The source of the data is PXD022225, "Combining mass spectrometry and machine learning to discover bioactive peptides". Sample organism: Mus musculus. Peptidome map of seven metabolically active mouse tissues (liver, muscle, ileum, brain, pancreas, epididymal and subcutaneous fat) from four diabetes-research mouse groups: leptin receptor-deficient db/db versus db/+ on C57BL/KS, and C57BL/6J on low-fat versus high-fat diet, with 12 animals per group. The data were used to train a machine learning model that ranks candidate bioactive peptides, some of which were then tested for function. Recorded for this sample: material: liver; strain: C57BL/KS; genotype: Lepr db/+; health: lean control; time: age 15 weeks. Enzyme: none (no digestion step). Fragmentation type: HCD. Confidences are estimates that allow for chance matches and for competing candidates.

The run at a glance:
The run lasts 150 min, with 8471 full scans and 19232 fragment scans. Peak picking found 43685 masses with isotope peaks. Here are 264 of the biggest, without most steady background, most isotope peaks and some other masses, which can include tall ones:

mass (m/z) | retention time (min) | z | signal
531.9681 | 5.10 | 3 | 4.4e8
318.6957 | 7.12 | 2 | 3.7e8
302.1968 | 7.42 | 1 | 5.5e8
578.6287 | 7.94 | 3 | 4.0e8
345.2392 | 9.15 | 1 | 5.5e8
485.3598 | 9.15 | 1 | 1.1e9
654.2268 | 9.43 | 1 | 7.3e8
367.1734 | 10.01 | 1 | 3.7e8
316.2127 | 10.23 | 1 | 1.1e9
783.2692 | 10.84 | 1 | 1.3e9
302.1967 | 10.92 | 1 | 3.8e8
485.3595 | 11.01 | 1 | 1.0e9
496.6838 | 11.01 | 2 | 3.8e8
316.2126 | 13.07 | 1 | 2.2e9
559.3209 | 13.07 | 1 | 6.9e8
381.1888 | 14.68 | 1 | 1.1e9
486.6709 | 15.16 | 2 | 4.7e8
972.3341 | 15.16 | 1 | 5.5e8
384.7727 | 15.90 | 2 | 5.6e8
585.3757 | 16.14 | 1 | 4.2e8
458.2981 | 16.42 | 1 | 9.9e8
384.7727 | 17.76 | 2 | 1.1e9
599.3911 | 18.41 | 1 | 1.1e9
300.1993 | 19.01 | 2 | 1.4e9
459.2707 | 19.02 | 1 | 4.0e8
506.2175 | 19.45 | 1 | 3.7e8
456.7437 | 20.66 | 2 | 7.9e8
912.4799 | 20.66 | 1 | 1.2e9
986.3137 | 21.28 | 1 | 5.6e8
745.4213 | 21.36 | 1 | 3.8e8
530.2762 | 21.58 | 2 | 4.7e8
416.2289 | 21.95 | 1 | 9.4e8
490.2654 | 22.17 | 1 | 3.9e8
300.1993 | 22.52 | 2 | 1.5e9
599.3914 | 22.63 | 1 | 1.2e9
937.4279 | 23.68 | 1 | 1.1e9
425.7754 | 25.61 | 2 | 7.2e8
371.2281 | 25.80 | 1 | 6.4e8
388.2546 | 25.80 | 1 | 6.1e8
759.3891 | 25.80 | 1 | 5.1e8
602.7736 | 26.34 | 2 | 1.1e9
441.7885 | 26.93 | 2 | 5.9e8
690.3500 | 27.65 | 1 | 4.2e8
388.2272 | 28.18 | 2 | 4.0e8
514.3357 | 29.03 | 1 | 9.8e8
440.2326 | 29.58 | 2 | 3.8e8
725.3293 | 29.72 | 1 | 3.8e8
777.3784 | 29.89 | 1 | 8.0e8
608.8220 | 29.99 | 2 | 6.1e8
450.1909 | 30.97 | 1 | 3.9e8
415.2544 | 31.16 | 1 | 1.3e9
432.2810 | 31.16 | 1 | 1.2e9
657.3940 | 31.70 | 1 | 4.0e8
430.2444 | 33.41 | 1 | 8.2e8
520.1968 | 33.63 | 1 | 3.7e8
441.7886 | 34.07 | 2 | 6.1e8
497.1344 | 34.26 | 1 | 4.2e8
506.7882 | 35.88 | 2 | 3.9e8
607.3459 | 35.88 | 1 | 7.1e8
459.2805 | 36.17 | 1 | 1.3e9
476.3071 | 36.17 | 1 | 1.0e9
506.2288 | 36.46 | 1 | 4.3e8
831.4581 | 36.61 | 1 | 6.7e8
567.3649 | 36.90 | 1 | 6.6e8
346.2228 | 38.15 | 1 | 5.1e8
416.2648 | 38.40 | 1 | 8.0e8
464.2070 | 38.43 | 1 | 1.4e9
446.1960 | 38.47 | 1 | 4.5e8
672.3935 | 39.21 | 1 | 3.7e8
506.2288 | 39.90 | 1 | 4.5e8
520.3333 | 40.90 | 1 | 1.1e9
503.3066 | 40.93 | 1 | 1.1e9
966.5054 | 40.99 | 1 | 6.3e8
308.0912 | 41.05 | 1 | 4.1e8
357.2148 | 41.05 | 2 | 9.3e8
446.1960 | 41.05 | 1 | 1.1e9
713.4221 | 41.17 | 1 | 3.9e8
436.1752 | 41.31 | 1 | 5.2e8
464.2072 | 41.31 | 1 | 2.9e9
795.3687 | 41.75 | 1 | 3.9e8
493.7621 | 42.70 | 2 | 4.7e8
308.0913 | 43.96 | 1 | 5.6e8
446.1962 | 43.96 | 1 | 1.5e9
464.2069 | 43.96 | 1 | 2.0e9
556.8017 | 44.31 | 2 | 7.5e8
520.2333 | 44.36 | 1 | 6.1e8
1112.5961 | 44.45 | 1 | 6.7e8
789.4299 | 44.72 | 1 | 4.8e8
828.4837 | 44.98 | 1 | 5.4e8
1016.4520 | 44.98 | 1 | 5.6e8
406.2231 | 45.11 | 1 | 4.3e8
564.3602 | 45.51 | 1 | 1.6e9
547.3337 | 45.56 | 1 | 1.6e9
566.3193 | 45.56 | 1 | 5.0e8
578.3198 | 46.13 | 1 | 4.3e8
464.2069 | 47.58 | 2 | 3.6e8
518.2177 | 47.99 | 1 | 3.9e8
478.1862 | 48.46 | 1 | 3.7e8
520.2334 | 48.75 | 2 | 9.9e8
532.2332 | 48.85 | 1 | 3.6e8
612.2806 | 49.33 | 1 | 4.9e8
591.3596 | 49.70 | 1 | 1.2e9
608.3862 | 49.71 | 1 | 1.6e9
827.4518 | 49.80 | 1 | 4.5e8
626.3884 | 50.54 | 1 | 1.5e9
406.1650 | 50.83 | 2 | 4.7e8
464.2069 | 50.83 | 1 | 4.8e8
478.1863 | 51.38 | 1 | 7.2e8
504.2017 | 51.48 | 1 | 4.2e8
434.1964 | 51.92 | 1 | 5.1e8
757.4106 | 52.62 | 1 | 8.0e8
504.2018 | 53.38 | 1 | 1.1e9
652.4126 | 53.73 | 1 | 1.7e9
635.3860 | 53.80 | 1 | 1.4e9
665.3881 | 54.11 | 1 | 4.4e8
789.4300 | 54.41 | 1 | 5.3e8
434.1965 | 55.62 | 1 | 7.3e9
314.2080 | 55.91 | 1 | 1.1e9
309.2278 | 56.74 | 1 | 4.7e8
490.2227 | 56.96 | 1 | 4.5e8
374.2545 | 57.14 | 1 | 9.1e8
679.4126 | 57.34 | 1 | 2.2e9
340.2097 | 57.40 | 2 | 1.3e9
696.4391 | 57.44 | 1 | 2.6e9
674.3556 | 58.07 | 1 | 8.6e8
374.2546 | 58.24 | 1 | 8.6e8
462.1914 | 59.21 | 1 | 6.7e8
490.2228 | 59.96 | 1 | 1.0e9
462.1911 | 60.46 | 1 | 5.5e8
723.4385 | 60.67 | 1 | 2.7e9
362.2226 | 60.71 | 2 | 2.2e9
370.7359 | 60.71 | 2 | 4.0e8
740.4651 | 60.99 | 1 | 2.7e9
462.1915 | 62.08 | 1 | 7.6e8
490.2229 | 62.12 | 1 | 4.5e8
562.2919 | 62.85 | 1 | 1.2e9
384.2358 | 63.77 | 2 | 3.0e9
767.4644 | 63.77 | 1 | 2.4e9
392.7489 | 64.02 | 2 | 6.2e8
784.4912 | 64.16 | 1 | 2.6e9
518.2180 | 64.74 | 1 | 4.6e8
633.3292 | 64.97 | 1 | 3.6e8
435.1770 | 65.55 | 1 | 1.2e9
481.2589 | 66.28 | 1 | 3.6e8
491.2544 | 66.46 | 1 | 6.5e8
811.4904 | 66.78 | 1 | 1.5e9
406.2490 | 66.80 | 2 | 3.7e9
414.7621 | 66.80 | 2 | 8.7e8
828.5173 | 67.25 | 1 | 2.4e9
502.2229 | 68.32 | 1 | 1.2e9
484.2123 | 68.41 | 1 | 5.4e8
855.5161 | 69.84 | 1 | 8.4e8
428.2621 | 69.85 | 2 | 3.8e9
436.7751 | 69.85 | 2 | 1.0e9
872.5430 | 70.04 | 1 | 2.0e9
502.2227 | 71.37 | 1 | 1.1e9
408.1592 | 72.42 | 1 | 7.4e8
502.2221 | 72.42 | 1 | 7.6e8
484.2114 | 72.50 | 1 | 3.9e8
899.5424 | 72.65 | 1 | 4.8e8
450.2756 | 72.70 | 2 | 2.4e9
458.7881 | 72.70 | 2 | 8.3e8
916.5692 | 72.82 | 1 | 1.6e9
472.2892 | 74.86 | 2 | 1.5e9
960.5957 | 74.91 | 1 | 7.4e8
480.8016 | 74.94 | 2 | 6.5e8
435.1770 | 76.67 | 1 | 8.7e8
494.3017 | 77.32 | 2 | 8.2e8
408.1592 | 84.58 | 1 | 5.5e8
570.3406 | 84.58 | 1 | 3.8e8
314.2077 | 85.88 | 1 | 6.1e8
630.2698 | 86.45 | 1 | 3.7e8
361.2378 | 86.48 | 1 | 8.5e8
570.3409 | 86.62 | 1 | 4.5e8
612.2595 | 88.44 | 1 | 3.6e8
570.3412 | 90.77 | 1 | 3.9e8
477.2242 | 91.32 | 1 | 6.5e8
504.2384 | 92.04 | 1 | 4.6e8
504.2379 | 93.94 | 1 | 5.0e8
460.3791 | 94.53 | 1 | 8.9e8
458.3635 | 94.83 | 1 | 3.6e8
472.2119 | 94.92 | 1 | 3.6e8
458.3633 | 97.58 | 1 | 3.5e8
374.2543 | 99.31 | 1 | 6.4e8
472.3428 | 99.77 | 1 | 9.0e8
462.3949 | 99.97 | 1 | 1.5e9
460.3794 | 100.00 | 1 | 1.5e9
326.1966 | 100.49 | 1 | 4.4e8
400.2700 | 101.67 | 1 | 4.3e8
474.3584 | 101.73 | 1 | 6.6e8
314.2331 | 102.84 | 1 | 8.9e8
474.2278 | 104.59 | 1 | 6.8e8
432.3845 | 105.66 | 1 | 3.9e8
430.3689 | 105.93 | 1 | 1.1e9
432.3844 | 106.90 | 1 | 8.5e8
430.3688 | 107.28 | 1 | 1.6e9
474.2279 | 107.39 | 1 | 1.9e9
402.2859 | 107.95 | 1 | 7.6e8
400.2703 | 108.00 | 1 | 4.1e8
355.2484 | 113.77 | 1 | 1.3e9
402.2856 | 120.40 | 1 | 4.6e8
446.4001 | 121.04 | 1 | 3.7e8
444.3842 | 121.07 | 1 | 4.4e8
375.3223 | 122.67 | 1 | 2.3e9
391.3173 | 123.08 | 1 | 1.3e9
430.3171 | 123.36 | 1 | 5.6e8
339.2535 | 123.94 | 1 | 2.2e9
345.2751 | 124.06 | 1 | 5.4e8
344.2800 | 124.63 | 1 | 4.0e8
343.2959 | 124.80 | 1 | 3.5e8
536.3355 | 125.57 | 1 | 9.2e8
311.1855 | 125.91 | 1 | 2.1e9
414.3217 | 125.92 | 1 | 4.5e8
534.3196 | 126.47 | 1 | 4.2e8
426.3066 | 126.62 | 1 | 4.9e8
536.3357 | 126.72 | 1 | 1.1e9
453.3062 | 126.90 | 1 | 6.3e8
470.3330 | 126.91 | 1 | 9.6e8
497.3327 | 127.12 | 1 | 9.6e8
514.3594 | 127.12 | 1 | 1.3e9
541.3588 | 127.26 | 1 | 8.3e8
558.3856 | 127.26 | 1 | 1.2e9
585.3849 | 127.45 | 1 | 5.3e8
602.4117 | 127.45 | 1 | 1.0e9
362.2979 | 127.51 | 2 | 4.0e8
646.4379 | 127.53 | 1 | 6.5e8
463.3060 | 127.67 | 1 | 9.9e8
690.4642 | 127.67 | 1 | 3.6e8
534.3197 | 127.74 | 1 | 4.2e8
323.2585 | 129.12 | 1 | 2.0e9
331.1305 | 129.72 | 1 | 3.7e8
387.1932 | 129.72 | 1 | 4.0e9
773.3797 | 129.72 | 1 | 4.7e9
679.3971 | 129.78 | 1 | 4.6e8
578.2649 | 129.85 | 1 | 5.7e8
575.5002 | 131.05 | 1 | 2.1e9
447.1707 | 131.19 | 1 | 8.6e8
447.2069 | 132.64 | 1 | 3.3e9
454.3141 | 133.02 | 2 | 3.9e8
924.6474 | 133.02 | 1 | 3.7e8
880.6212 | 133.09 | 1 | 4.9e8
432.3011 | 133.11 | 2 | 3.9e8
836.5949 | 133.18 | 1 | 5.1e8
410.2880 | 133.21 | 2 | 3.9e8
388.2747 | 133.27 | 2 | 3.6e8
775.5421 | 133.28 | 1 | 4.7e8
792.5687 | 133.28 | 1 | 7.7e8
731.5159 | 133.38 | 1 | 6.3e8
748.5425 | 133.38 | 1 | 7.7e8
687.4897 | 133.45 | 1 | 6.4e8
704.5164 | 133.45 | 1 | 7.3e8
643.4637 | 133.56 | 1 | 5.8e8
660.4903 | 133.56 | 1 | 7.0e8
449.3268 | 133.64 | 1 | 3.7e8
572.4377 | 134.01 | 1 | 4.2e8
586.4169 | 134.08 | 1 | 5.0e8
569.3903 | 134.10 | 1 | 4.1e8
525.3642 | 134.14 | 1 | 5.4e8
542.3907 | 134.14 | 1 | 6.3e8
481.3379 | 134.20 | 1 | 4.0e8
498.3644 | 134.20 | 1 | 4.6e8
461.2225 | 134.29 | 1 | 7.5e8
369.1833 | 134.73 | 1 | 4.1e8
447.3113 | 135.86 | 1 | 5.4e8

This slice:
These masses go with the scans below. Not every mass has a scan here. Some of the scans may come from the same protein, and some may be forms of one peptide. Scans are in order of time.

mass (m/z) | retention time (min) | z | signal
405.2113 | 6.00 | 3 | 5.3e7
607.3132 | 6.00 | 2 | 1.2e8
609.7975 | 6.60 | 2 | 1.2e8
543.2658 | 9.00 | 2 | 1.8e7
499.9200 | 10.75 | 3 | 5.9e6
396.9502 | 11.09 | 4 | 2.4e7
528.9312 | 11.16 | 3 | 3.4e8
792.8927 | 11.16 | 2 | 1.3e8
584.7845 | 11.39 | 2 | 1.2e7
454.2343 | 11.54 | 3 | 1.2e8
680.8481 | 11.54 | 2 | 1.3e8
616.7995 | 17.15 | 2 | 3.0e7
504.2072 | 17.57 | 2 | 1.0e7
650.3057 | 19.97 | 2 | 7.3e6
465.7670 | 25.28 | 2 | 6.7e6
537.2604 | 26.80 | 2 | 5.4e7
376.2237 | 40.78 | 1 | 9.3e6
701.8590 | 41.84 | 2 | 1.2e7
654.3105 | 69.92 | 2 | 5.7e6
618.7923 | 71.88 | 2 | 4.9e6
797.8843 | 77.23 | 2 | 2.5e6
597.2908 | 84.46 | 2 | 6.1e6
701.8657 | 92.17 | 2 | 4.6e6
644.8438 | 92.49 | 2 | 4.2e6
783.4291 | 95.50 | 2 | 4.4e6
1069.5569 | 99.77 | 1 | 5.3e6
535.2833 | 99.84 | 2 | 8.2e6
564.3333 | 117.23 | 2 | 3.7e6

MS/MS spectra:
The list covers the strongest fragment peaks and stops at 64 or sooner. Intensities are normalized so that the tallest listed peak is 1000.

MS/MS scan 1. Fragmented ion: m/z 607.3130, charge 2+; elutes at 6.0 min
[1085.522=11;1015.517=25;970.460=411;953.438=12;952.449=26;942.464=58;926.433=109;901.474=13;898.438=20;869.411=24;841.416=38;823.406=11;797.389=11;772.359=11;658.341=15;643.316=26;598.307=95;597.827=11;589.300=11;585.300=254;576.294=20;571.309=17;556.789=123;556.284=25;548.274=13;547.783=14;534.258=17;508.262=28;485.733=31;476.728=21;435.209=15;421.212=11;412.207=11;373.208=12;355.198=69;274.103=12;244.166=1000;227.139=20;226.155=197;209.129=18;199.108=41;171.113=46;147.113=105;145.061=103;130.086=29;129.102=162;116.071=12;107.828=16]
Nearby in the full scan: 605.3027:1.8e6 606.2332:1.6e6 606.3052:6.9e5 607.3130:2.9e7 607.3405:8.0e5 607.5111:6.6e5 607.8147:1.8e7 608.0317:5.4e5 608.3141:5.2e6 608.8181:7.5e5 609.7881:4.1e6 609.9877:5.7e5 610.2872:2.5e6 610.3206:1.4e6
Sequences that fit:
#1 TPNSRSPTEPK [0.99]
Source protein: Homogentisate 1,2-dioxygenase (Hgd, O09173)
Marked peaks: 129.102 = y1-H2O | 130.086 = y1-NH3 | 147.113 = y1 | 171.113 = a2 | 199.108 = b2 | 226.155 = y2-H2O | 227.139 = y2-NH3 | 244.166 = y2 | 355.198 = y3-H2O | 373.208 = y3 | 412.207 = b8-H2O 2+ | 421.212 = b8 2+ | 476.728 = b9-H2O 2+ | 485.733 = b9 2+ | 508.262 = y9 2+ | 534.258 = b10 2+ | 547.783 = y10-H2O 2+ | 548.274 = y10-NH3 2+ | 556.284 = b5 | 556.789 = y10 2+ | 571.309 = y5 | 598.307 = prec-H2O 2+ | 643.316 = b6 | 658.341 = y6 | 823.406 = b8-H2O | 841.416 = b8 | 901.474 = y8 | 942.464 = a9 | 952.449 = b9-H2O | 953.438 = b9-NH3 | 970.460 = b9 | 1015.517 = y9

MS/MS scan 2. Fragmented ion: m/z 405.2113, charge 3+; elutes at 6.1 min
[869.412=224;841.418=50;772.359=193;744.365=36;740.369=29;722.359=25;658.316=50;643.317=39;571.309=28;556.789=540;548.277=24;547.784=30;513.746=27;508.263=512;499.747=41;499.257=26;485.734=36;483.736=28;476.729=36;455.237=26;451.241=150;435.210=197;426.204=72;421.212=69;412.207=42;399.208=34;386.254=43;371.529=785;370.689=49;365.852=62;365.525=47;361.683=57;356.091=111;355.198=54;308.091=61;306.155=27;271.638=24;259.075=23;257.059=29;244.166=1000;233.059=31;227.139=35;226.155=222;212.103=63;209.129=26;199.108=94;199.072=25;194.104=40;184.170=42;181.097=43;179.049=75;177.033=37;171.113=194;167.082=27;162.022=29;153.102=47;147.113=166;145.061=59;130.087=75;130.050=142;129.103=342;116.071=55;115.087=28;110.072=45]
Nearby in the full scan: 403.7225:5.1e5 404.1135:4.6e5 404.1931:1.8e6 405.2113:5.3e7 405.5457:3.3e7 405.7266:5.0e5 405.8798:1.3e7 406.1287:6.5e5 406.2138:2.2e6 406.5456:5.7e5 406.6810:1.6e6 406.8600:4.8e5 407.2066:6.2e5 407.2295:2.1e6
Same neutral mass as scan 1, at another charge and at about the same time. Shared peaks include that scan's b8, b8 2+, b9 2+, y1, y2, y5, y9 2+ and y10 2+.
Sequences that fit:
#1 TPNSRSPTEPK [0.99]
Source protein: Homogentisate 1,2-dioxygenase (Hgd, O09173)
Marked peaks: 129.103 = y1-H2O | 130.087 = y1-NH3 | 147.113 = y1 | 171.113 = a2 | 181.097 = b2-H2O | 199.108 = b2 | 212.103 = int PN | 226.155 = y2-H2O | 227.139 = y2-NH3 | 244.166 = y2 | 355.198 = y3-H2O | 361.683 = b7-H2O 2+ | 370.689 = b7 2+ | 371.529 = y10 3+ | 399.208 = prec-H2O 3+ | 412.207 = b8-H2O 2+ | 421.212 = b8 2+ | 451.241 = y8 2+ | 455.237 = int PNSR | 476.729 = b9-H2O 2+ | 485.734 = b9 2+ | 499.257 = y9-H2O 2+ | 499.747 = y9-NH3 2+ | 508.263 = y9 2+ | 547.784 = y10-H2O 2+ | 548.277 = y10-NH3 2+ | 556.789 = y10 2+ | 571.309 = y5 | 643.317 = b6 | 722.359 = b7-H2O | 740.369 = b7 | 841.418 = b8

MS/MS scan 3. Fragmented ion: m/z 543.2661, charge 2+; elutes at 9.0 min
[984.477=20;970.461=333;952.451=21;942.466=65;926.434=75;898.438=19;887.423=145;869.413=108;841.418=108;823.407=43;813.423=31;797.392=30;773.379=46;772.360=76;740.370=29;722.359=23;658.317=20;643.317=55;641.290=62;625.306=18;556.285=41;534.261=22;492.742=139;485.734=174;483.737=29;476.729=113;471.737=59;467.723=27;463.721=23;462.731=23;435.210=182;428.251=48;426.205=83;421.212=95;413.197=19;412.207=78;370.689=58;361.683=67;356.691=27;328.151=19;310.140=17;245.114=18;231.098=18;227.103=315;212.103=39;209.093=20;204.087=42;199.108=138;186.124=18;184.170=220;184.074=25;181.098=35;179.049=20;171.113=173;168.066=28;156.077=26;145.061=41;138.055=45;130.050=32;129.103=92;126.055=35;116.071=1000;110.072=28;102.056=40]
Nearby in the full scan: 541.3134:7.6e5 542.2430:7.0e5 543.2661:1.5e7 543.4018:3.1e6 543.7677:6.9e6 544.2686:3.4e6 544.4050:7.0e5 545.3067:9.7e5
Against scan 1, the neutral mass is about 128.09 Da lighter. The peaks in common include scan 1's b2, b5, b6, b8, b8 2+, b9 and b9 2+. Moved by the same mass, divided by the ion's charge: scan 1's y2 to 116.071 (y1 here), y3 to 245.114 (y2 here), y8 to 773.379 (y7 here), y9 to 887.423 (y8 here), y10 2+ to 492.742 (y9 2+ here).
Sequences that fit:
#1 TPNSRSPTEP [0.99]
Source protein: Homogentisate 1,2-dioxygenase (Hgd, O09173)
Marked peaks: 102.056 = Imm-E | 116.071 = y1 | 171.113 = a2 | 181.098 = b2-H2O | 199.108 = b2 | 212.103 = int PN | 227.103 = y2-H2O | 231.098 = int TE | 245.114 = y2 | 328.151 = y3-H2O | 361.683 = b7-H2O 2+ | 370.689 = b7 2+ | 412.207 = b8-H2O 2+ | 421.212 = b8 2+ | 435.210 = y8-H2O 2+ | 476.729 = b9-H2O 2+ | 483.737 = y9-H2O 2+ | 485.734 = b9 2+ | 492.742 = y9 2+ | 534.261 = prec-H2O 2+ | 556.285 = b5 | 625.306 = b6-H2O | 643.317 = b6 | 722.359 = b7-H2O | 740.370 = b7 | 773.379 = y7 | 813.423 = a8 | 823.407 = b8-H2O | 841.418 = b8 | 869.413 = y8-H2O | 887.423 = y8 | 942.466 = a9 | 952.451 = b9-H2O | 970.461 = b9 | 984.477 = y9

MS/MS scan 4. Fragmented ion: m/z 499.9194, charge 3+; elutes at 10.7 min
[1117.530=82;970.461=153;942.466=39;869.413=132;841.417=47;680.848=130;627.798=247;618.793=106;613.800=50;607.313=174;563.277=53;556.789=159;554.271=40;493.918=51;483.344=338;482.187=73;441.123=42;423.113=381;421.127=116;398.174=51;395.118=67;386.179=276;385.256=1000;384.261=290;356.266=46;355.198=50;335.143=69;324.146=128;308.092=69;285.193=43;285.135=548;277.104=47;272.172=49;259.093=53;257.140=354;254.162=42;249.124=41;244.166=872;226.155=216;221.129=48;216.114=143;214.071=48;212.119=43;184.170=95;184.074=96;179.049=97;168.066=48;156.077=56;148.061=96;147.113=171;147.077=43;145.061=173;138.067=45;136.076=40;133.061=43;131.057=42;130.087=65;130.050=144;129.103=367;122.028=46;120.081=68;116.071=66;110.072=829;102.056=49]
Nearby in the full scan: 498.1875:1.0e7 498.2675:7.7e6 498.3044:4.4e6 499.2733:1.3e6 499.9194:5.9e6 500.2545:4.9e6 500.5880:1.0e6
Against scan 2, this peptide measures about 284.12 Da heavier. The peaks in common include that scan's y1, y2 and y10 2+. Moved by the same mass, divided by the ion's charge: scan 2's b8 2+ to 563.277 (b10 2+ here), b9 2+ to 627.798 (b11 2+ here).
Sequences that fit:
#1 HFTPNSRSPTEPK [0.99]
Source protein: Homogentisate 1,2-dioxygenase (Hgd, O09173)
Marked peaks: 102.056 = Imm-E | 110.072 = Imm-H | 120.081 = Imm-F | 129.103 = y1-H2O | 130.087 = y1-NH3 | 147.113 = y1 | 221.129 = int FT-CO | 226.155 = y2-H2O | 244.166 = y2 | 249.124 = int FT | 257.140 = a2 | 285.135 = b2 | 355.198 = y3-H2O | 386.179 = b3 | 493.918 = prec-H2O 3+ | 556.789 = y10 2+ | 563.277 = b10 2+ | 607.313 = y11 2+ | 618.793 = b11-H2O 2+ | 627.798 = b11 2+ | 680.848 = y12 2+

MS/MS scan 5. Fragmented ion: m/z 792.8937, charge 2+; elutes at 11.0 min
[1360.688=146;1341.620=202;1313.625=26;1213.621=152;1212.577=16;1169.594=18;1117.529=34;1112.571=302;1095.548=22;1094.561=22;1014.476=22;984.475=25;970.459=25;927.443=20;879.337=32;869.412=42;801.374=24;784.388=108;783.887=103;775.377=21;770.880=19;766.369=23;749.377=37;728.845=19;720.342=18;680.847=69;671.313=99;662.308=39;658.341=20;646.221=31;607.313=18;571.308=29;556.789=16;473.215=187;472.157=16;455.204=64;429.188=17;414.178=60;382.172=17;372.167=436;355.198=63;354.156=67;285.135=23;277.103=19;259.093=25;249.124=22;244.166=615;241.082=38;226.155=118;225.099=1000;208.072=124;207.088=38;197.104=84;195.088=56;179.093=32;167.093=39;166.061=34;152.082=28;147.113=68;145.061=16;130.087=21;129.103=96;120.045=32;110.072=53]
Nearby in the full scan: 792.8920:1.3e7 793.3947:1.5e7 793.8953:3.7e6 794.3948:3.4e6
Compared with scan 4, the neutral mass is about 87.04 Da heavier. Shared peaks include that scan's y1, y2, y10 2+, y11 2+ and y12 2+. Moved by the same mass, divided by the ion's charge: that scan's b2 to 372.167 (b3 here), b3 to 473.215 (b4 here), b11 2+ to 671.313 (b12 2+ here).
Sequences that fit:
#1 SHFTPNSRSPTEPK [0.99]
Source protein: Homogentisate 1,2-dioxygenase (Hgd, O09173)
Marked peaks: 110.072 = Imm-H | 129.103 = y1-H2O | 130.087 = y1-NH3 | 147.113 = y1 | 197.104 = a2 | 207.088 = b2-H2O | 225.099 = b2 | 226.155 = y2-H2O | 244.166 = y2 | 249.124 = int FT | 285.135 = int HF | 354.156 = b3-H2O | 355.198 = y3-H2O | 372.167 = b3 | 455.204 = b4-H2O | 473.215 = b4 | 556.789 = y10 2+ | 571.308 = y5 | 607.313 = y11 2+ | 658.341 = y6 | 662.308 = b12-H2O 2+ | 671.313 = b12 2+ | 680.847 = y12 2+ | 749.377 = y13 2+ | 783.887 = prec-H2O 2+ | 784.388 = prec-H2O 2+ isotope | 927.443 = b8 | 1014.476 = b9 | 1094.561 = y10-H2O | 1095.548 = y10-NH3 | 1112.571 = y10 | 1212.577 = b11 | 1213.621 = y11 | 1313.625 = a12 | 1341.620 = b12 | 1360.688 = y12

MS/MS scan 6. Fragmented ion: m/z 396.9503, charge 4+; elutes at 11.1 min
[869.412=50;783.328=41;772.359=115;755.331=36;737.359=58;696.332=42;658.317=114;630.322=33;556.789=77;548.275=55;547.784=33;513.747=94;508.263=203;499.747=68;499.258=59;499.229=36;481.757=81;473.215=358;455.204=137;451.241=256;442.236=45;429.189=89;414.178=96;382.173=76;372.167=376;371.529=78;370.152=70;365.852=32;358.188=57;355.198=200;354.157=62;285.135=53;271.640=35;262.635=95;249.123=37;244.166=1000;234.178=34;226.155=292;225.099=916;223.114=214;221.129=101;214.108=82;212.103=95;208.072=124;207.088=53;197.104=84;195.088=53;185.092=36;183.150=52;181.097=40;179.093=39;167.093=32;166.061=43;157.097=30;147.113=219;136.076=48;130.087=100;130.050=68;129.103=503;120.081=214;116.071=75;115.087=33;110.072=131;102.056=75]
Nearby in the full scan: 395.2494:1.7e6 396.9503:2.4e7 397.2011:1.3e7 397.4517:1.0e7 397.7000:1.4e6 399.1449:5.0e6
The same neutral mass as scan 5, at another charge and at about the same time. Recurring here: scan 5's b2, b3, b4, y1, y2 and y10 2+.
Sequences that fit:
#1 SHFTPNSRSPTEPK [0.99]
Source protein: Homogentisate 1,2-dioxygenase (Hgd, O09173)
Marked peaks: 102.056 = Imm-E | 110.072 = Imm-H | 120.081 = Imm-F | 129.103 = y1-H2O | 130.087 = y1-NH3 | 147.113 = y1 | 157.097 = int SP-CO | 185.092 = int SP | 197.104 = a2 | 207.088 = b2-H2O | 212.103 = int PN | 221.129 = int FT-CO | 225.099 = b2 | 226.155 = y2-H2O | 244.166 = y2 | 249.123 = int FT | 285.135 = int HF | 354.157 = b3-H2O | 355.198 = y3-H2O | 371.529 = y10 3+ | 372.167 = b3 | 442.236 = y8-H2O 2+ | 451.241 = y8 2+ | 455.204 = b4-H2O | 473.215 = b4 | 499.229 = b9-NH3 2+ | 499.258 = y9-H2O 2+ | 499.747 = y9-NH3 2+ | 508.263 = y9 2+ | 547.784 = y10-H2O 2+ | 548.275 = y10-NH3 2+ | 556.789 = y10 2+

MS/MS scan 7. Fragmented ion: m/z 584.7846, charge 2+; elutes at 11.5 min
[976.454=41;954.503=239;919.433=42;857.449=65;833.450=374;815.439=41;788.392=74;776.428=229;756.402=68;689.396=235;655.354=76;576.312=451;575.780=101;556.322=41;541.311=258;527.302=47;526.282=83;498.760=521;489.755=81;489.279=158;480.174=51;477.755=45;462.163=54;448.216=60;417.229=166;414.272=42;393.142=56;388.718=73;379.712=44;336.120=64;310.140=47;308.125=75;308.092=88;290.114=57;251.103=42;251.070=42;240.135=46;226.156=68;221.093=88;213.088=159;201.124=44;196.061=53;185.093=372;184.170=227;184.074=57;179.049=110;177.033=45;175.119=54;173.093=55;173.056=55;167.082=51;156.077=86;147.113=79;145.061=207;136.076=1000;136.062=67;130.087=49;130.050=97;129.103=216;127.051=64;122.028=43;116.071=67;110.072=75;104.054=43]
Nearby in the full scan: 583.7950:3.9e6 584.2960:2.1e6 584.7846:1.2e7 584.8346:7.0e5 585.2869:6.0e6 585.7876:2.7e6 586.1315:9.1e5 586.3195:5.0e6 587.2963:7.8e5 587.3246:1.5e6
Sequences that fit:
#1 GDYGSLSGREK [0.99]
Source protein: Cathepsin Z (Ctsz, Q9WUU7)
Marked peaks: 129.103 = y1-H2O | 130.087 = y1-NH3 | 136.076 = Imm-Y | 145.061 = a2 | 147.113 = y1 | 173.056 = b2 | 201.124 = int SL | 221.093 = int YG | 308.125 = a3 | 336.120 = b3 | 379.712 = y7-H2O 2+ | 388.718 = y7 2+ | 393.142 = b4 | 417.229 = y8 2+ | 462.163 = b5-H2O | 480.174 = b5 | 489.279 = y4 | 489.755 = y9-H2O 2+ | 498.760 = y9 2+ | 575.780 = prec-H2O 2+ | 576.312 = y5 | 689.396 = y6 | 776.428 = y7 | 815.439 = y8-H2O | 833.450 = y8

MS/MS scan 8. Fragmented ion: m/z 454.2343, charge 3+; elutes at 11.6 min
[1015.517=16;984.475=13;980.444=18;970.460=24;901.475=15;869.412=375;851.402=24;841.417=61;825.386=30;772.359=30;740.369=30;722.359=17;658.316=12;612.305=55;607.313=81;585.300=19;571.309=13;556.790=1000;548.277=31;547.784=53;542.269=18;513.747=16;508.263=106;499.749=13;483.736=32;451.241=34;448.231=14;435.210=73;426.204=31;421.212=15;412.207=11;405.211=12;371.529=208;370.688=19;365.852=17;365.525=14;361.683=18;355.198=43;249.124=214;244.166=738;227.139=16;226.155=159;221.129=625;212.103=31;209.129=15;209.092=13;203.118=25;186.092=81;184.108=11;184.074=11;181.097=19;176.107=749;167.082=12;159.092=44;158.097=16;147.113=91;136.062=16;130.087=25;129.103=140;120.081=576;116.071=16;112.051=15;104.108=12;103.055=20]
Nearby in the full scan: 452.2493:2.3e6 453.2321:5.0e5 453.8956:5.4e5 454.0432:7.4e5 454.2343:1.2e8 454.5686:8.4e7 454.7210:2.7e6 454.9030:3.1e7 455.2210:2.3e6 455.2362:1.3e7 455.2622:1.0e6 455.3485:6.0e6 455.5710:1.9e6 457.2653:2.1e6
Relative to scan 4, the neutral mass is about 137.06 Da lighter. The peaks in common include that scan's y1, y2, y10 2+ and y11 2+. Moved by the same mass: scan 4's b3 to 249.124 (b2 here).
Sequences that fit:
#1 FTPNSRSPTEPK [0.99]
Source protein: Homogentisate 1,2-dioxygenase (Hgd, O09173)
Marked peaks: 120.081 = Imm-F | 129.103 = y1-H2O | 130.087 = y1-NH3 | 147.113 = y1 | 184.108 = int PN-CO | 212.103 = int PN | 221.129 = a2 | 226.155 = y2-H2O | 227.139 = y2-NH3 | 244.166 = y2 | 249.124 = b2 | 355.198 = y3-H2O | 371.529 = y10 3+ | 405.211 = y11 3+ | 448.231 = prec-H2O 3+ | 451.241 = y8 2+ | 499.749 = y9-NH3 2+ | 508.263 = y9 2+ | 542.269 = int PNSRS | 547.784 = y10-H2O 2+ | 548.277 = y10-NH3 2+ | 556.790 = y10 2+ | 571.309 = y5 | 607.313 = y11 2+ | 901.475 = y8 | 1015.517 = y9

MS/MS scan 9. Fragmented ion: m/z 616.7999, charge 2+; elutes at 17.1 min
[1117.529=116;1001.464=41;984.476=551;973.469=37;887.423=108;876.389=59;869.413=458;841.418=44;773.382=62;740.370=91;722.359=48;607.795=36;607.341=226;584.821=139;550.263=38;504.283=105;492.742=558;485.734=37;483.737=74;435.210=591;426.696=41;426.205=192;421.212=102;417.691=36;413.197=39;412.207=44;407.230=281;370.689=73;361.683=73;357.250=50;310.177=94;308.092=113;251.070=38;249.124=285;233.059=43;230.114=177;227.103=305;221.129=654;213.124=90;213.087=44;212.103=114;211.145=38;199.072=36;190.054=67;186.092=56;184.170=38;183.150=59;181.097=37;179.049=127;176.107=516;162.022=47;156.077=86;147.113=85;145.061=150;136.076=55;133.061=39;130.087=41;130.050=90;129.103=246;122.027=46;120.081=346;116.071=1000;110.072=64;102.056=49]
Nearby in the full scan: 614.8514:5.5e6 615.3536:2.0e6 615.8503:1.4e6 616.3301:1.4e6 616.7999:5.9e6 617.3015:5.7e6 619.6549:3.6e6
Against scan 8, this peptide measures about 128.10 Da lighter. The peaks in common include scan 8's b2. Shifted by that mass, divided by the ion's charge: scan 8's y2 to 116.071 (y1 here), y8 to 773.382 (y7 here), y10 2+ to 492.742 (y9 2+ here).
Sequences that fit:
#1 FTPNSRSPTEP [0.90]
Source protein: Homogentisate 1,2-dioxygenase (Hgd, O09173)
Marked peaks: 102.056 = Imm-E | 116.071 = y1 | 120.081 = Imm-F | 212.103 = int PN | 221.129 = a2 | 227.103 = y2-H2O | 249.124 = b2 | 483.737 = y9-H2O 2+ | 492.742 = y9 2+ | 550.263 = b10-H2O 2+ | 607.795 = prec-H2O 2+ | 773.382 = y7 | 984.476 = y9 | 1117.529 = b10

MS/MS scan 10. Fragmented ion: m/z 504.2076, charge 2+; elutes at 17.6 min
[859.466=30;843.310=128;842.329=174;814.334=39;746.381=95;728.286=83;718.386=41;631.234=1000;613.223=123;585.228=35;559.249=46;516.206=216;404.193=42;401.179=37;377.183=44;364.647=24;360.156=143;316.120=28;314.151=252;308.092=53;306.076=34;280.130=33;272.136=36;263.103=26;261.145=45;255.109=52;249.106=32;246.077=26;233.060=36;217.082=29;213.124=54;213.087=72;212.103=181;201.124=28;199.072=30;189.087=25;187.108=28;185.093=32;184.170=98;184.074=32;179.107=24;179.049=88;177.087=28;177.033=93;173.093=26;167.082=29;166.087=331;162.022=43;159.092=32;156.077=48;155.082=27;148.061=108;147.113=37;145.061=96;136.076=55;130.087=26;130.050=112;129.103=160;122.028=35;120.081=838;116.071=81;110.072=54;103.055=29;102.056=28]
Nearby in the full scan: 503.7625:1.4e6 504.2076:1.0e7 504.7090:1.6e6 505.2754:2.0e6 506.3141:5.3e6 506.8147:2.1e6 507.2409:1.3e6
Sequences that fit:
#1 DREDDPNF [0.90]
Source protein: Glutamate dehydrogenase 1, mitochondrial (Glud1, P26443)
Marked peaks: 102.056 = Imm-E | 120.081 = Imm-F | 166.087 = y1 | 185.093 = int DP-CO | 212.103 = int PN | 213.087 = int DP | 255.109 = b2-NH3 | 263.103 = y2-NH3 | 272.136 = b2 | 280.130 = y2 | 316.120 = b5 2+ | 360.156 = y3-NH3 | 364.647 = b6 2+ | 377.183 = y3 | 401.179 = b3 | 516.206 = b4 | 613.223 = b5-H2O | 631.234 = b5 | 728.286 = b6 | 814.334 = a7 | 842.329 = b7

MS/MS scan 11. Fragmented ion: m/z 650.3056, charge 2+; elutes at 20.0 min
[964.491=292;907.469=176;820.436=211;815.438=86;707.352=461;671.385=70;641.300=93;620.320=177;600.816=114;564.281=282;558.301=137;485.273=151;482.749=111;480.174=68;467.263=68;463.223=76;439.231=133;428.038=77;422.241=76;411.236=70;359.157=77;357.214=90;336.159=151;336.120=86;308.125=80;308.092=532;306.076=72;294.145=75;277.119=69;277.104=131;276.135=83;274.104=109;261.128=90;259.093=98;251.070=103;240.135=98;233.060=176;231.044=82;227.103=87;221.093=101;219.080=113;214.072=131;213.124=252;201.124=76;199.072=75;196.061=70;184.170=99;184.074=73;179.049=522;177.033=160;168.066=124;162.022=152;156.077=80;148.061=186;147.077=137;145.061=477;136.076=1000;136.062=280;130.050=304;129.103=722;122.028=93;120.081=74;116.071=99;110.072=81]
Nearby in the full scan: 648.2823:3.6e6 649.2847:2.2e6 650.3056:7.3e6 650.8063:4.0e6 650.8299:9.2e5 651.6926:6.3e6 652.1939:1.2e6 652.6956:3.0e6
Against scan 7, this peptide measures about 131.04 Da heavier. The peaks in common include scan 7's b3 and b5. Moved by the same mass: scan 7's y4 to 620.320 (y5 here), y5 to 707.352 (y6 here), y6 to 820.436 (y7 here), y7 to 907.469 (y8 here), y8 to 964.491 (y9 here).
Sequences that fit:
#1 GDYGSLSGREKM [0.99]
Source protein: Cathepsin Z (Ctsz, Q9WUU7)
Marked peaks: 136.076 = Imm-Y | 145.061 = a2 | 261.128 = y2-NH3 | 308.125 = a3 | 336.120 = b3 | 480.174 = b5 | 482.749 = y9 2+ | 564.281 = y10 2+ | 620.320 = y5 | 641.300 = prec-H2O 2+ | 707.352 = y6 | 820.436 = y7 | 907.469 = y8 | 964.491 = y9

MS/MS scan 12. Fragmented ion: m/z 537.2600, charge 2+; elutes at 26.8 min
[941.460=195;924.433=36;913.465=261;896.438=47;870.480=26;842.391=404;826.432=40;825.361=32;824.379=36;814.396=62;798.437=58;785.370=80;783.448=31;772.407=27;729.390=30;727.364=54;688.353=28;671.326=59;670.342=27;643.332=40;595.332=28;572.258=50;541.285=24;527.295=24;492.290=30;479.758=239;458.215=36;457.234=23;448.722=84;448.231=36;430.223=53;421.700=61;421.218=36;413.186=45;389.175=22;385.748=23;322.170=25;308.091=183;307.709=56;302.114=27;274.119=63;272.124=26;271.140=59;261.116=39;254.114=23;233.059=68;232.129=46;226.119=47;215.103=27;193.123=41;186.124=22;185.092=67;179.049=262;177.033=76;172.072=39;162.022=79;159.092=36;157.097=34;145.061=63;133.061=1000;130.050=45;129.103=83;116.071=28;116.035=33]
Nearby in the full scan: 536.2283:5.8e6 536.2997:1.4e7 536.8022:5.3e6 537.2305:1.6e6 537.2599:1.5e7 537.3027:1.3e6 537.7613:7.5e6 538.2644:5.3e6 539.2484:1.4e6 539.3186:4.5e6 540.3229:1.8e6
Sequences that fit:
#1 DWRNVNGVN [0.99]
Source protein: Cathepsin Z (Ctsz, Q9WUU7)
Marked peaks: 116.035 = y1-NH3 | 129.103 = int GV-CO | 133.061 = y1 | 157.097 = int GV | 159.092 = Imm-W | 172.072 = int NG | 215.103 = y2-NH3 | 232.129 = y2 | 271.140 = y3-H2O | 272.124 = y3-NH3 | 274.119 = a2 | 302.114 = b2 | 413.186 = b7-NH3 2+ | 421.700 = b7 2+ | 430.223 = a3 | 457.234 = int WRN | 458.215 = b3 | 572.258 = b4 | 643.332 = a5 | 671.326 = b5 | 772.407 = y7 | 785.370 = b6 | 814.396 = a7 | 824.379 = b7-H2O | 825.361 = b7-NH3 | 842.391 = b7 | 913.465 = a8 | 924.433 = b8-NH3 | 941.460 = b8

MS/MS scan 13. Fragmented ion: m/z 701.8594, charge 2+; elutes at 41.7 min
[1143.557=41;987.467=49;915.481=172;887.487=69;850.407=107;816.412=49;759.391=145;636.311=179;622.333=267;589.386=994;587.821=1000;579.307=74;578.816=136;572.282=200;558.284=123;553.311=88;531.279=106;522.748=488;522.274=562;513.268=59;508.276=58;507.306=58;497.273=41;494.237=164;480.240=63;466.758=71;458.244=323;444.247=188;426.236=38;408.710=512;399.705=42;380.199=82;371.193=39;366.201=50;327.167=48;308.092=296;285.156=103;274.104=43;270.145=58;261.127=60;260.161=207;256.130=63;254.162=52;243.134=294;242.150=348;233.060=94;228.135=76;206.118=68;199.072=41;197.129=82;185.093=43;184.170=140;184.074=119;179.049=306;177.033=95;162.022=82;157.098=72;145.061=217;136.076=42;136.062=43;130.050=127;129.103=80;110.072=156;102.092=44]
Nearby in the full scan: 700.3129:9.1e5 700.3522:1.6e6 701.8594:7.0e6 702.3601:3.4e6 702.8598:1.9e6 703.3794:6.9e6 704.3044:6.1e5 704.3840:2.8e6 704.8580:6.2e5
Sequences that fit:
#1 [+42.0106]-ADPRGPVDHGVQI [0.99]
Source protein: Cingulin (Cgn, P59242)
Marked peaks: 110.072 = Imm-H | 242.150 = y2-H2O | 243.134 = y2-NH3 | 260.161 = y2 | 285.156 = int GVQ | 494.237 = b9 2+ | 507.306 = int PRGPV | 522.748 = b10 2+ | 553.311 = y5 | 572.282 = b11 2+ | 578.816 = y11-H2O 2+ | 579.307 = y11-NH3 2+ | 587.821 = y11 2+ | 622.333 = int PRGPVD | 636.311 = b6 | 850.407 = b8 | 987.467 = b9 | 1143.557 = b11

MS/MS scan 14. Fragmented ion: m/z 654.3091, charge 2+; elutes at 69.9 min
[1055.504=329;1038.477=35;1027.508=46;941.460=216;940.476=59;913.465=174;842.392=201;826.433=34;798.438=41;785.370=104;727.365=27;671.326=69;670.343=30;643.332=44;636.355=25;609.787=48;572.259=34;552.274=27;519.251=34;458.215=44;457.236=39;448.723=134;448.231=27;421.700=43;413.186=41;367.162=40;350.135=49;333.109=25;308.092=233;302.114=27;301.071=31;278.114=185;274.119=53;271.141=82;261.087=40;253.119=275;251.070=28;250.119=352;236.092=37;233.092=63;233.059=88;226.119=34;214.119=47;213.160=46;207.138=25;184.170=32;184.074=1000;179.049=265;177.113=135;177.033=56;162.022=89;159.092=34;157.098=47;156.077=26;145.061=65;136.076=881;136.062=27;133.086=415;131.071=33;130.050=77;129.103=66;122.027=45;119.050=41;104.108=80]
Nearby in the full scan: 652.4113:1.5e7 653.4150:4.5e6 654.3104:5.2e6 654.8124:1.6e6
Against scan 12, the neutral mass is about 234.10 Da heavier. The peaks in common include that scan's b2, b3, b4, b5, b6, b7, b7 2+ and b8. Shifted by that mass: that scan's y1 to 367.162 (y3 here).
Sequences that fit:
#1 DWRNVNGVNYA [0.99]
Source protein: Cathepsin Z (Ctsz, Q9WUU7)
Marked peaks: 136.076 = Imm-Y | 159.092 = Imm-W | 253.119 = y2 | 271.141 = int VNG | 274.119 = a2 | 302.114 = b2 | 350.135 = y3-NH3 | 367.162 = y3 | 413.186 = b7-NH3 2+ | 421.700 = b7 2+ | 458.215 = b3 | 519.251 = b9-H2O 2+ | 572.259 = b4 | 609.787 = b10 2+ | 643.332 = a5 | 671.326 = b5 | 785.370 = b6 | 842.392 = b7 | 913.465 = a8 | 941.460 = b8 | 1027.508 = a9 | 1038.477 = b9-NH3 | 1055.504 = b9

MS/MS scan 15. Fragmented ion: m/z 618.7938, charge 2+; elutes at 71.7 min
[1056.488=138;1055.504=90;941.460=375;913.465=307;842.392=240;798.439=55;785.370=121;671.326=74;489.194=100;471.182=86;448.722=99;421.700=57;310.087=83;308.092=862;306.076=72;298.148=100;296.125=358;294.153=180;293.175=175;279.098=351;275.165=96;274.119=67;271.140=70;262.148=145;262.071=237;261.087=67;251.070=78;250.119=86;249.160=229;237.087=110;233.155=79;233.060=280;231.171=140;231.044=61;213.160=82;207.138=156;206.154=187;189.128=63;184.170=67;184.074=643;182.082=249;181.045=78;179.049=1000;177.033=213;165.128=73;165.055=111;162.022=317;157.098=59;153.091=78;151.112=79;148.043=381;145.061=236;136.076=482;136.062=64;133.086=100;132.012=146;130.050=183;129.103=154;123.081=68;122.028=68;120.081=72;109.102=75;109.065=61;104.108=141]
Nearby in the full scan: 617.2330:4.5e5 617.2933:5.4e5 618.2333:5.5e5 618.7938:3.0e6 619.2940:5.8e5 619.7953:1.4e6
Compared with scan 14, this peptide measures about 71.03 Da lighter. Recurring here: that scan's b5, b6, b7, b7 2+, b8 and b9. Moved by the same mass: scan 14's y2 to 182.082 (y1 here), y3 to 296.125 (y2 here).
Sequences that fit:
#1 DWRNVNGVNY [0.99]
Source protein: Cathepsin Z (Ctsz, Q9WUU7)
Marked peaks: 136.076 = Imm-Y | 182.082 = y1 | 271.140 = int VNG | 274.119 = a2 | 279.098 = y2-NH3 | 296.125 = y2 | 421.700 = b7 2+ | 671.326 = b5 | 785.370 = b6 | 842.392 = b7 | 913.465 = a8 | 941.460 = b8 | 1055.504 = b9

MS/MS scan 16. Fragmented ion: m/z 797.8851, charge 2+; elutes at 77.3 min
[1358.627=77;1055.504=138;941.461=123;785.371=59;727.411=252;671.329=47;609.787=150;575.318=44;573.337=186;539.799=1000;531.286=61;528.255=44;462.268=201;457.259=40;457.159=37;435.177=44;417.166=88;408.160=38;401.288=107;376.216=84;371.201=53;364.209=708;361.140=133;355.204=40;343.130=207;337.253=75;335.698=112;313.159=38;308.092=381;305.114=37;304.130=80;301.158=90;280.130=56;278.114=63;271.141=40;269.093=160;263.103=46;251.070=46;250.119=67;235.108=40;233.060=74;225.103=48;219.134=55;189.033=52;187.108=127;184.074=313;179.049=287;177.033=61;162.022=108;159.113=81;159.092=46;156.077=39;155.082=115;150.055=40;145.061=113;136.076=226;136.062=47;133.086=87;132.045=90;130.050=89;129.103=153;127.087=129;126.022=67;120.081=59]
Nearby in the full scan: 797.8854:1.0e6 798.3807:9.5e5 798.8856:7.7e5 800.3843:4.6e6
Compared with scan 14, this peptide measures about 287.15 Da heavier. Recurring here: scan 14's b5, b6, b8, b9 and b10 2+.
Sequences that fit:
#1 DWRNVNGVNYASVT [0.90]
Source protein: Cathepsin Z (Ctsz, Q9WUU7)
Marked peaks: 136.076 = Imm-Y | 159.092 = Imm-W | 219.134 = y2 | 528.255 = b9 2+ | 609.787 = b10 2+ | 671.329 = b5 | 785.371 = b6 | 941.461 = b8 | 1055.504 = b9 | 1358.627 = b12-H2O

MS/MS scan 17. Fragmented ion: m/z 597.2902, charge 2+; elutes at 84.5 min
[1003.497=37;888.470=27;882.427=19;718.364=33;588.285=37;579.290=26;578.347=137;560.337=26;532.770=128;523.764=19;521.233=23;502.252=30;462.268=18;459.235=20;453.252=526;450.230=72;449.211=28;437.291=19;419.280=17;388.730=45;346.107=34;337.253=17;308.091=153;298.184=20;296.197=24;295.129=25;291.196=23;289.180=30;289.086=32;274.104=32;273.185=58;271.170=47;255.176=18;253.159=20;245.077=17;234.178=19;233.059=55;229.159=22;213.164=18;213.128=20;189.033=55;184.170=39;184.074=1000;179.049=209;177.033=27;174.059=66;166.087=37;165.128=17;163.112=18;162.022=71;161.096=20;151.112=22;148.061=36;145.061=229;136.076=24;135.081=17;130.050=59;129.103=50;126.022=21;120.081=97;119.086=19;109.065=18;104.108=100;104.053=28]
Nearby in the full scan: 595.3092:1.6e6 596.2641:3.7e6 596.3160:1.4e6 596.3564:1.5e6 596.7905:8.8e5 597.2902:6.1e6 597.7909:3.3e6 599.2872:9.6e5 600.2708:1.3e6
Sequences that fit:
#1 [+42.0106]-MDGLRQRFE [0.95]
Source protein: Receptor expression-enhancing protein 6 (Reep6, Q9JM62)
Marked peaks: 104.053 = Imm-M | 120.081 = Imm-F | 130.050 = y1-H2O | 148.061 = y1 | 174.059 = b1 | 289.086 = b2 | 295.129 = y2 | 346.107 = b3 | 450.230 = b7 2+ | 453.252 = y7 2+ | 502.252 = y8-NH3 2+ | 523.764 = b8 2+ | 579.290 = y4 | 588.285 = prec-H2O 2+ | 718.364 = y5-NH3 | 882.427 = b7-NH3 | 888.470 = y7-NH3 | 1003.497 = y8-NH3

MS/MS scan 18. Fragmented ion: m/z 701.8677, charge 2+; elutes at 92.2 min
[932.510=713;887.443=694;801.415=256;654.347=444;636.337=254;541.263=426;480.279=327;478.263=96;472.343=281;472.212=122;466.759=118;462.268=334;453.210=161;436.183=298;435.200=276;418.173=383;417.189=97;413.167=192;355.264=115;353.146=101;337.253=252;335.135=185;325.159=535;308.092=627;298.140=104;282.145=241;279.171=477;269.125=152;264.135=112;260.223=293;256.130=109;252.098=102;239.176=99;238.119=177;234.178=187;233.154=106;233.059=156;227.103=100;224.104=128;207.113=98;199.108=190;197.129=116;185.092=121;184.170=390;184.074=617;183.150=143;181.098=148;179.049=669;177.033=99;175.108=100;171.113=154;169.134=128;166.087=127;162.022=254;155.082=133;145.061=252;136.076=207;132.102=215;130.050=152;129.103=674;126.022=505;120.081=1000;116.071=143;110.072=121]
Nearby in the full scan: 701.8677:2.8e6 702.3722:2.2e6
Sequences that fit:
#1 NGPTTPEADKIFL [0.90]
Source protein: Glutamate dehydrogenase 1, mitochondrial (Glud1, P26443)
Marked peaks: 120.081 = Imm-F | 132.102 = y1 | 252.098 = b3-NH3 | 269.125 = b3 | 279.171 = y2 | 353.146 = b4-NH3 | 453.210 = b5-H2O | 466.759 = y8 2+ | 636.337 = y12-NH3 2+ | 932.510 = y8

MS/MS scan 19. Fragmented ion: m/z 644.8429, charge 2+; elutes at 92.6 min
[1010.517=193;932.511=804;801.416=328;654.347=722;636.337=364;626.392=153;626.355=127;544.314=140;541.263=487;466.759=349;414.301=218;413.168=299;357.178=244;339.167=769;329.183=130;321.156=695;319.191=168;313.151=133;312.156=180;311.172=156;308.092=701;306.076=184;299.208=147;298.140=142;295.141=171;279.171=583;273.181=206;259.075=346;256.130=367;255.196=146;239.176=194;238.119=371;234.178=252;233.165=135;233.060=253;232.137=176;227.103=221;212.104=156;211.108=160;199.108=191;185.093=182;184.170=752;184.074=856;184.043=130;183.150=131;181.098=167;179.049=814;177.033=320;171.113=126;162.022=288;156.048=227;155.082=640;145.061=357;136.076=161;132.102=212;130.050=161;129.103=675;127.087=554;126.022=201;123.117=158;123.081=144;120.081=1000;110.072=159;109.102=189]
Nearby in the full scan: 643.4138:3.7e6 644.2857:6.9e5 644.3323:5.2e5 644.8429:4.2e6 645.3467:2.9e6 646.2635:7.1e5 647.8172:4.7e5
Compared with scan 18, the neutral mass is about 114.05 Da lighter. Shared peaks include scan 18's y1, y2, y8 and y8 2+.
Sequences that fit:
#1 GPTTPEADKIFL [0.90]
Source protein: Glutamate dehydrogenase 1, mitochondrial (Glud1, P26443)
Marked peaks: 120.081 = Imm-F | 127.087 = a2 | 132.102 = y1 | 155.082 = b2 | 238.119 = b3-H2O | 256.130 = b3 | 279.171 = y2 | 298.140 = int PEA | 329.183 = a4 | 339.167 = b4-H2O | 357.178 = b4 | 413.168 = int PEAD | 466.759 = y8 2+ | 541.263 = int PEADK | 636.337 = prec-NH3 2+ | 654.347 = int PEADKI | 932.511 = y8 | 1010.517 = b10

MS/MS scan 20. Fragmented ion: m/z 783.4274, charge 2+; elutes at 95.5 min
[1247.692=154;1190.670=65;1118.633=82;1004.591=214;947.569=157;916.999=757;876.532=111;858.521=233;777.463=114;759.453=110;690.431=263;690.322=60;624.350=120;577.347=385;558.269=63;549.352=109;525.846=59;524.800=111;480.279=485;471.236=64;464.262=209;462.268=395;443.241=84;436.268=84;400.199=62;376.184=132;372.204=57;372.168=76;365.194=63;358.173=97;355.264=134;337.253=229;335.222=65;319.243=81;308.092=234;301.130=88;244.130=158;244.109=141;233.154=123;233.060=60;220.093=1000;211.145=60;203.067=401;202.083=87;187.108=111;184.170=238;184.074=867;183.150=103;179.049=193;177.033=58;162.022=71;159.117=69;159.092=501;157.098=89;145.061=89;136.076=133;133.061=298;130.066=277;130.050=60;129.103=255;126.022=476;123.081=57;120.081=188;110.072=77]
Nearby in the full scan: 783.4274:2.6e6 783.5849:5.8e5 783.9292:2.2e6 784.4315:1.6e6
Sequences that fit:
#1 VINHIISVAGWGVSN [0.99]
Source protein: Cathepsin Z (Ctsz, Q9WUU7)
Marked peaks: 110.072 = Imm-H | 133.061 = y1 | 159.092 = Imm-W | 202.083 = y2-H2O | 203.067 = y2-NH3 | 220.093 = y2 | 244.130 = int GVS | 301.130 = int GWG | 358.173 = y4-H2O | 365.194 = int INH | 372.168 = int AGWG | 376.184 = y4 | 400.199 = int GWGV | 436.268 = a4 | 464.262 = b4 | 549.352 = a5 | 577.347 = b5 | 624.350 = b12 2+ | 690.322 = y7 | 690.431 = b6 | 759.453 = b7-H2O | 777.463 = b7 | 858.521 = b8-H2O | 876.532 = b8 | 947.569 = b9 | 1004.591 = b10 | 1190.670 = b11 | 1247.692 = b12

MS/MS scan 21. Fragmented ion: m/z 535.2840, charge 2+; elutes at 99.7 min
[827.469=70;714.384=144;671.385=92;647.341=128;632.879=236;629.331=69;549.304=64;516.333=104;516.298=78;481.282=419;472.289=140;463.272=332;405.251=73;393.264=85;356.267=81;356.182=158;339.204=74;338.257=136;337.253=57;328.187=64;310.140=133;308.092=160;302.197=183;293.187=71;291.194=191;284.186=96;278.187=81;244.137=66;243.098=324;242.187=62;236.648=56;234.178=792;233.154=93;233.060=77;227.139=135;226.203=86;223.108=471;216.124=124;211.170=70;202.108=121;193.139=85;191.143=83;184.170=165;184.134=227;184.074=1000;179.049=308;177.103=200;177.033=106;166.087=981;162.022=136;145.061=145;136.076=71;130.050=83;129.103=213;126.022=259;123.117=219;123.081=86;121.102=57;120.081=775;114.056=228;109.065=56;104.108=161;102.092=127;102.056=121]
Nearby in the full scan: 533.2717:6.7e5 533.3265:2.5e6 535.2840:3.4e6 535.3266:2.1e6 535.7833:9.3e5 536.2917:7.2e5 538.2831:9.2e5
Sequences that fit:
#1 [+42.0106]-AELKYISGF [0.99]
Source protein: Homogentisate 1,2-dioxygenase (Hgd, O09173)
Marked peaks: 102.056 = Imm-E | 114.056 = b1 | 120.081 = Imm-F | 136.076 = Imm-Y | 166.087 = y1 | 223.108 = y2 | 243.098 = b2 | 310.140 = y3 | 328.187 = a3 | 356.182 = b3 | 405.251 = int LKY | 629.331 = b5-H2O | 647.341 = b5 | 714.384 = y6 | 827.469 = y7

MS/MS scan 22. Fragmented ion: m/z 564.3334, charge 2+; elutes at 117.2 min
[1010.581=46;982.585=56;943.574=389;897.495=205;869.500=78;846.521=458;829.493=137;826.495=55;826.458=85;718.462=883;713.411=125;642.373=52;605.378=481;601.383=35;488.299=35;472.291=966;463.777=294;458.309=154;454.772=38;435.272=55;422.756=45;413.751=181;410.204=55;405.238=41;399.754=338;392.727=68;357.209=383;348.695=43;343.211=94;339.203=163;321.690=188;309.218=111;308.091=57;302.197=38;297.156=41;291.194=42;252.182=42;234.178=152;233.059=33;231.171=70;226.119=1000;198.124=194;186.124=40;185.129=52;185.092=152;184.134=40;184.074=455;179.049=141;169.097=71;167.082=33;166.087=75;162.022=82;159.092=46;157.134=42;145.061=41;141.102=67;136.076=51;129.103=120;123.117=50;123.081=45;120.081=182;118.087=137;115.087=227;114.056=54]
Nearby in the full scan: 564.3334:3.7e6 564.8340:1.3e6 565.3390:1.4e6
Sequences that fit:
#1 [+42.0106]-AAPQLFRALV [0.99]
Source protein: 3-mercaptopyruvate sulfurtransferase (Mpst, Q99J99)
Marked peaks: 114.056 = b1 | 118.087 = y1 | 120.081 = Imm-F | 141.102 = int AP-CO | 157.134 = int AL-CO | 167.082 = b2-H2O | 169.097 = int AP | 185.092 = b2 | 185.129 = int AL | 198.124 = int PQ-CO | 226.119 = int PQ | 231.171 = y2 | 297.156 = int APQ | 339.203 = int PQL | 410.204 = b4 | 458.309 = y4 | 463.777 = y8-NH3 2+ | 472.291 = y8 2+ | 488.299 = int LFRA | 605.378 = y5 | 642.373 = int PQLFR | 713.411 = int PQLFRA | 718.462 = y6 | 826.458 = b7 | 829.493 = y7-NH3 | 846.521 = y7 | 869.500 = a8 | 897.495 = b8 | 943.574 = y8 | 982.585 = a9 | 1010.581 = b9

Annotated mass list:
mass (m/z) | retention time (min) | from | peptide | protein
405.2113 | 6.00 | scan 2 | TPNSRSPTEPK | Hgd
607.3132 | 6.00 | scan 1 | TPNSRSPTEPK | Hgd
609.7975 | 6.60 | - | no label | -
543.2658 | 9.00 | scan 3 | TPNSRSPTEP | Hgd
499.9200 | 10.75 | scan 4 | HFTPNSRSPTEPK | Hgd
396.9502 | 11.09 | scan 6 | SHFTPNSRSPTEPK | Hgd
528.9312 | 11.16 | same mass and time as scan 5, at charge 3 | SHFTPNSRSPTEPK | Hgd
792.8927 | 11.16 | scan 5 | SHFTPNSRSPTEPK | Hgd
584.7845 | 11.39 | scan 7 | GDYGSLSGREK | Ctsz
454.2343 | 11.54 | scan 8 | FTPNSRSPTEPK | Hgd
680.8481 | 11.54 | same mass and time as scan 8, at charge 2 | FTPNSRSPTEPK | Hgd
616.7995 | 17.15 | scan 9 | FTPNSRSPTEP | Hgd
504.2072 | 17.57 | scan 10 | DREDDPNF | Glud1
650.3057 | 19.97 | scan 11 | GDYGSLSGREKM | Ctsz
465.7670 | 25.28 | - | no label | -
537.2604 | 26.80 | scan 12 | DWRNVNGVN | Ctsz
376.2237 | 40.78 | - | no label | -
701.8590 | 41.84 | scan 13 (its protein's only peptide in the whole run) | [+42.0106]-ADPRGPVDHGVQI | Cgn (rests on one peptide)
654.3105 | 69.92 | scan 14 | DWRNVNGVNYA | Ctsz
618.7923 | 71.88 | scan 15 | DWRNVNGVNY | Ctsz
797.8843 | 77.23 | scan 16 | DWRNVNGVNYASVT | Ctsz
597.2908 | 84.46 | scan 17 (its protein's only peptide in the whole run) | [+42.0106]-MDGLRQRFE | Reep6 (rests on one peptide)
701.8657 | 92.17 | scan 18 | NGPTTPEADKIFL | Glud1
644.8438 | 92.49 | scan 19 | GPTTPEADKIFL | Glud1
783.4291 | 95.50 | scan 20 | VINHIISVAGWGVSN | Ctsz
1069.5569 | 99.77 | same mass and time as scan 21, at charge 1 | [+42.0106]-AELKYISGF | Hgd
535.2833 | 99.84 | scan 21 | [+42.0106]-AELKYISGF | Hgd
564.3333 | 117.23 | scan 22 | [+42.0106]-AAPQLFRALV | Mpst

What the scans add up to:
- Scans 1, 2, 3, 4, 5, 6, 8, 9 and 21: 7 peptides of Homogentisate 1,2-dioxygenase (Hgd, O09173). These scans cover residues 2-10 and 432-445 of its 445 residues.
- Scans 7, 11, 12, 14, 15, 16 and 20: 7 peptides of Cathepsin Z (Ctsz, Q9WUU7). These scans cover residues 69-82, 193-204 and 240-254 of its 306 residues.
- Scans 10, 18 and 19: 3 peptides of Glutamate dehydrogenase 1, mitochondrial (Glud1, P26443). These scans cover residues 59-66 and 406-418 of its 558 residues.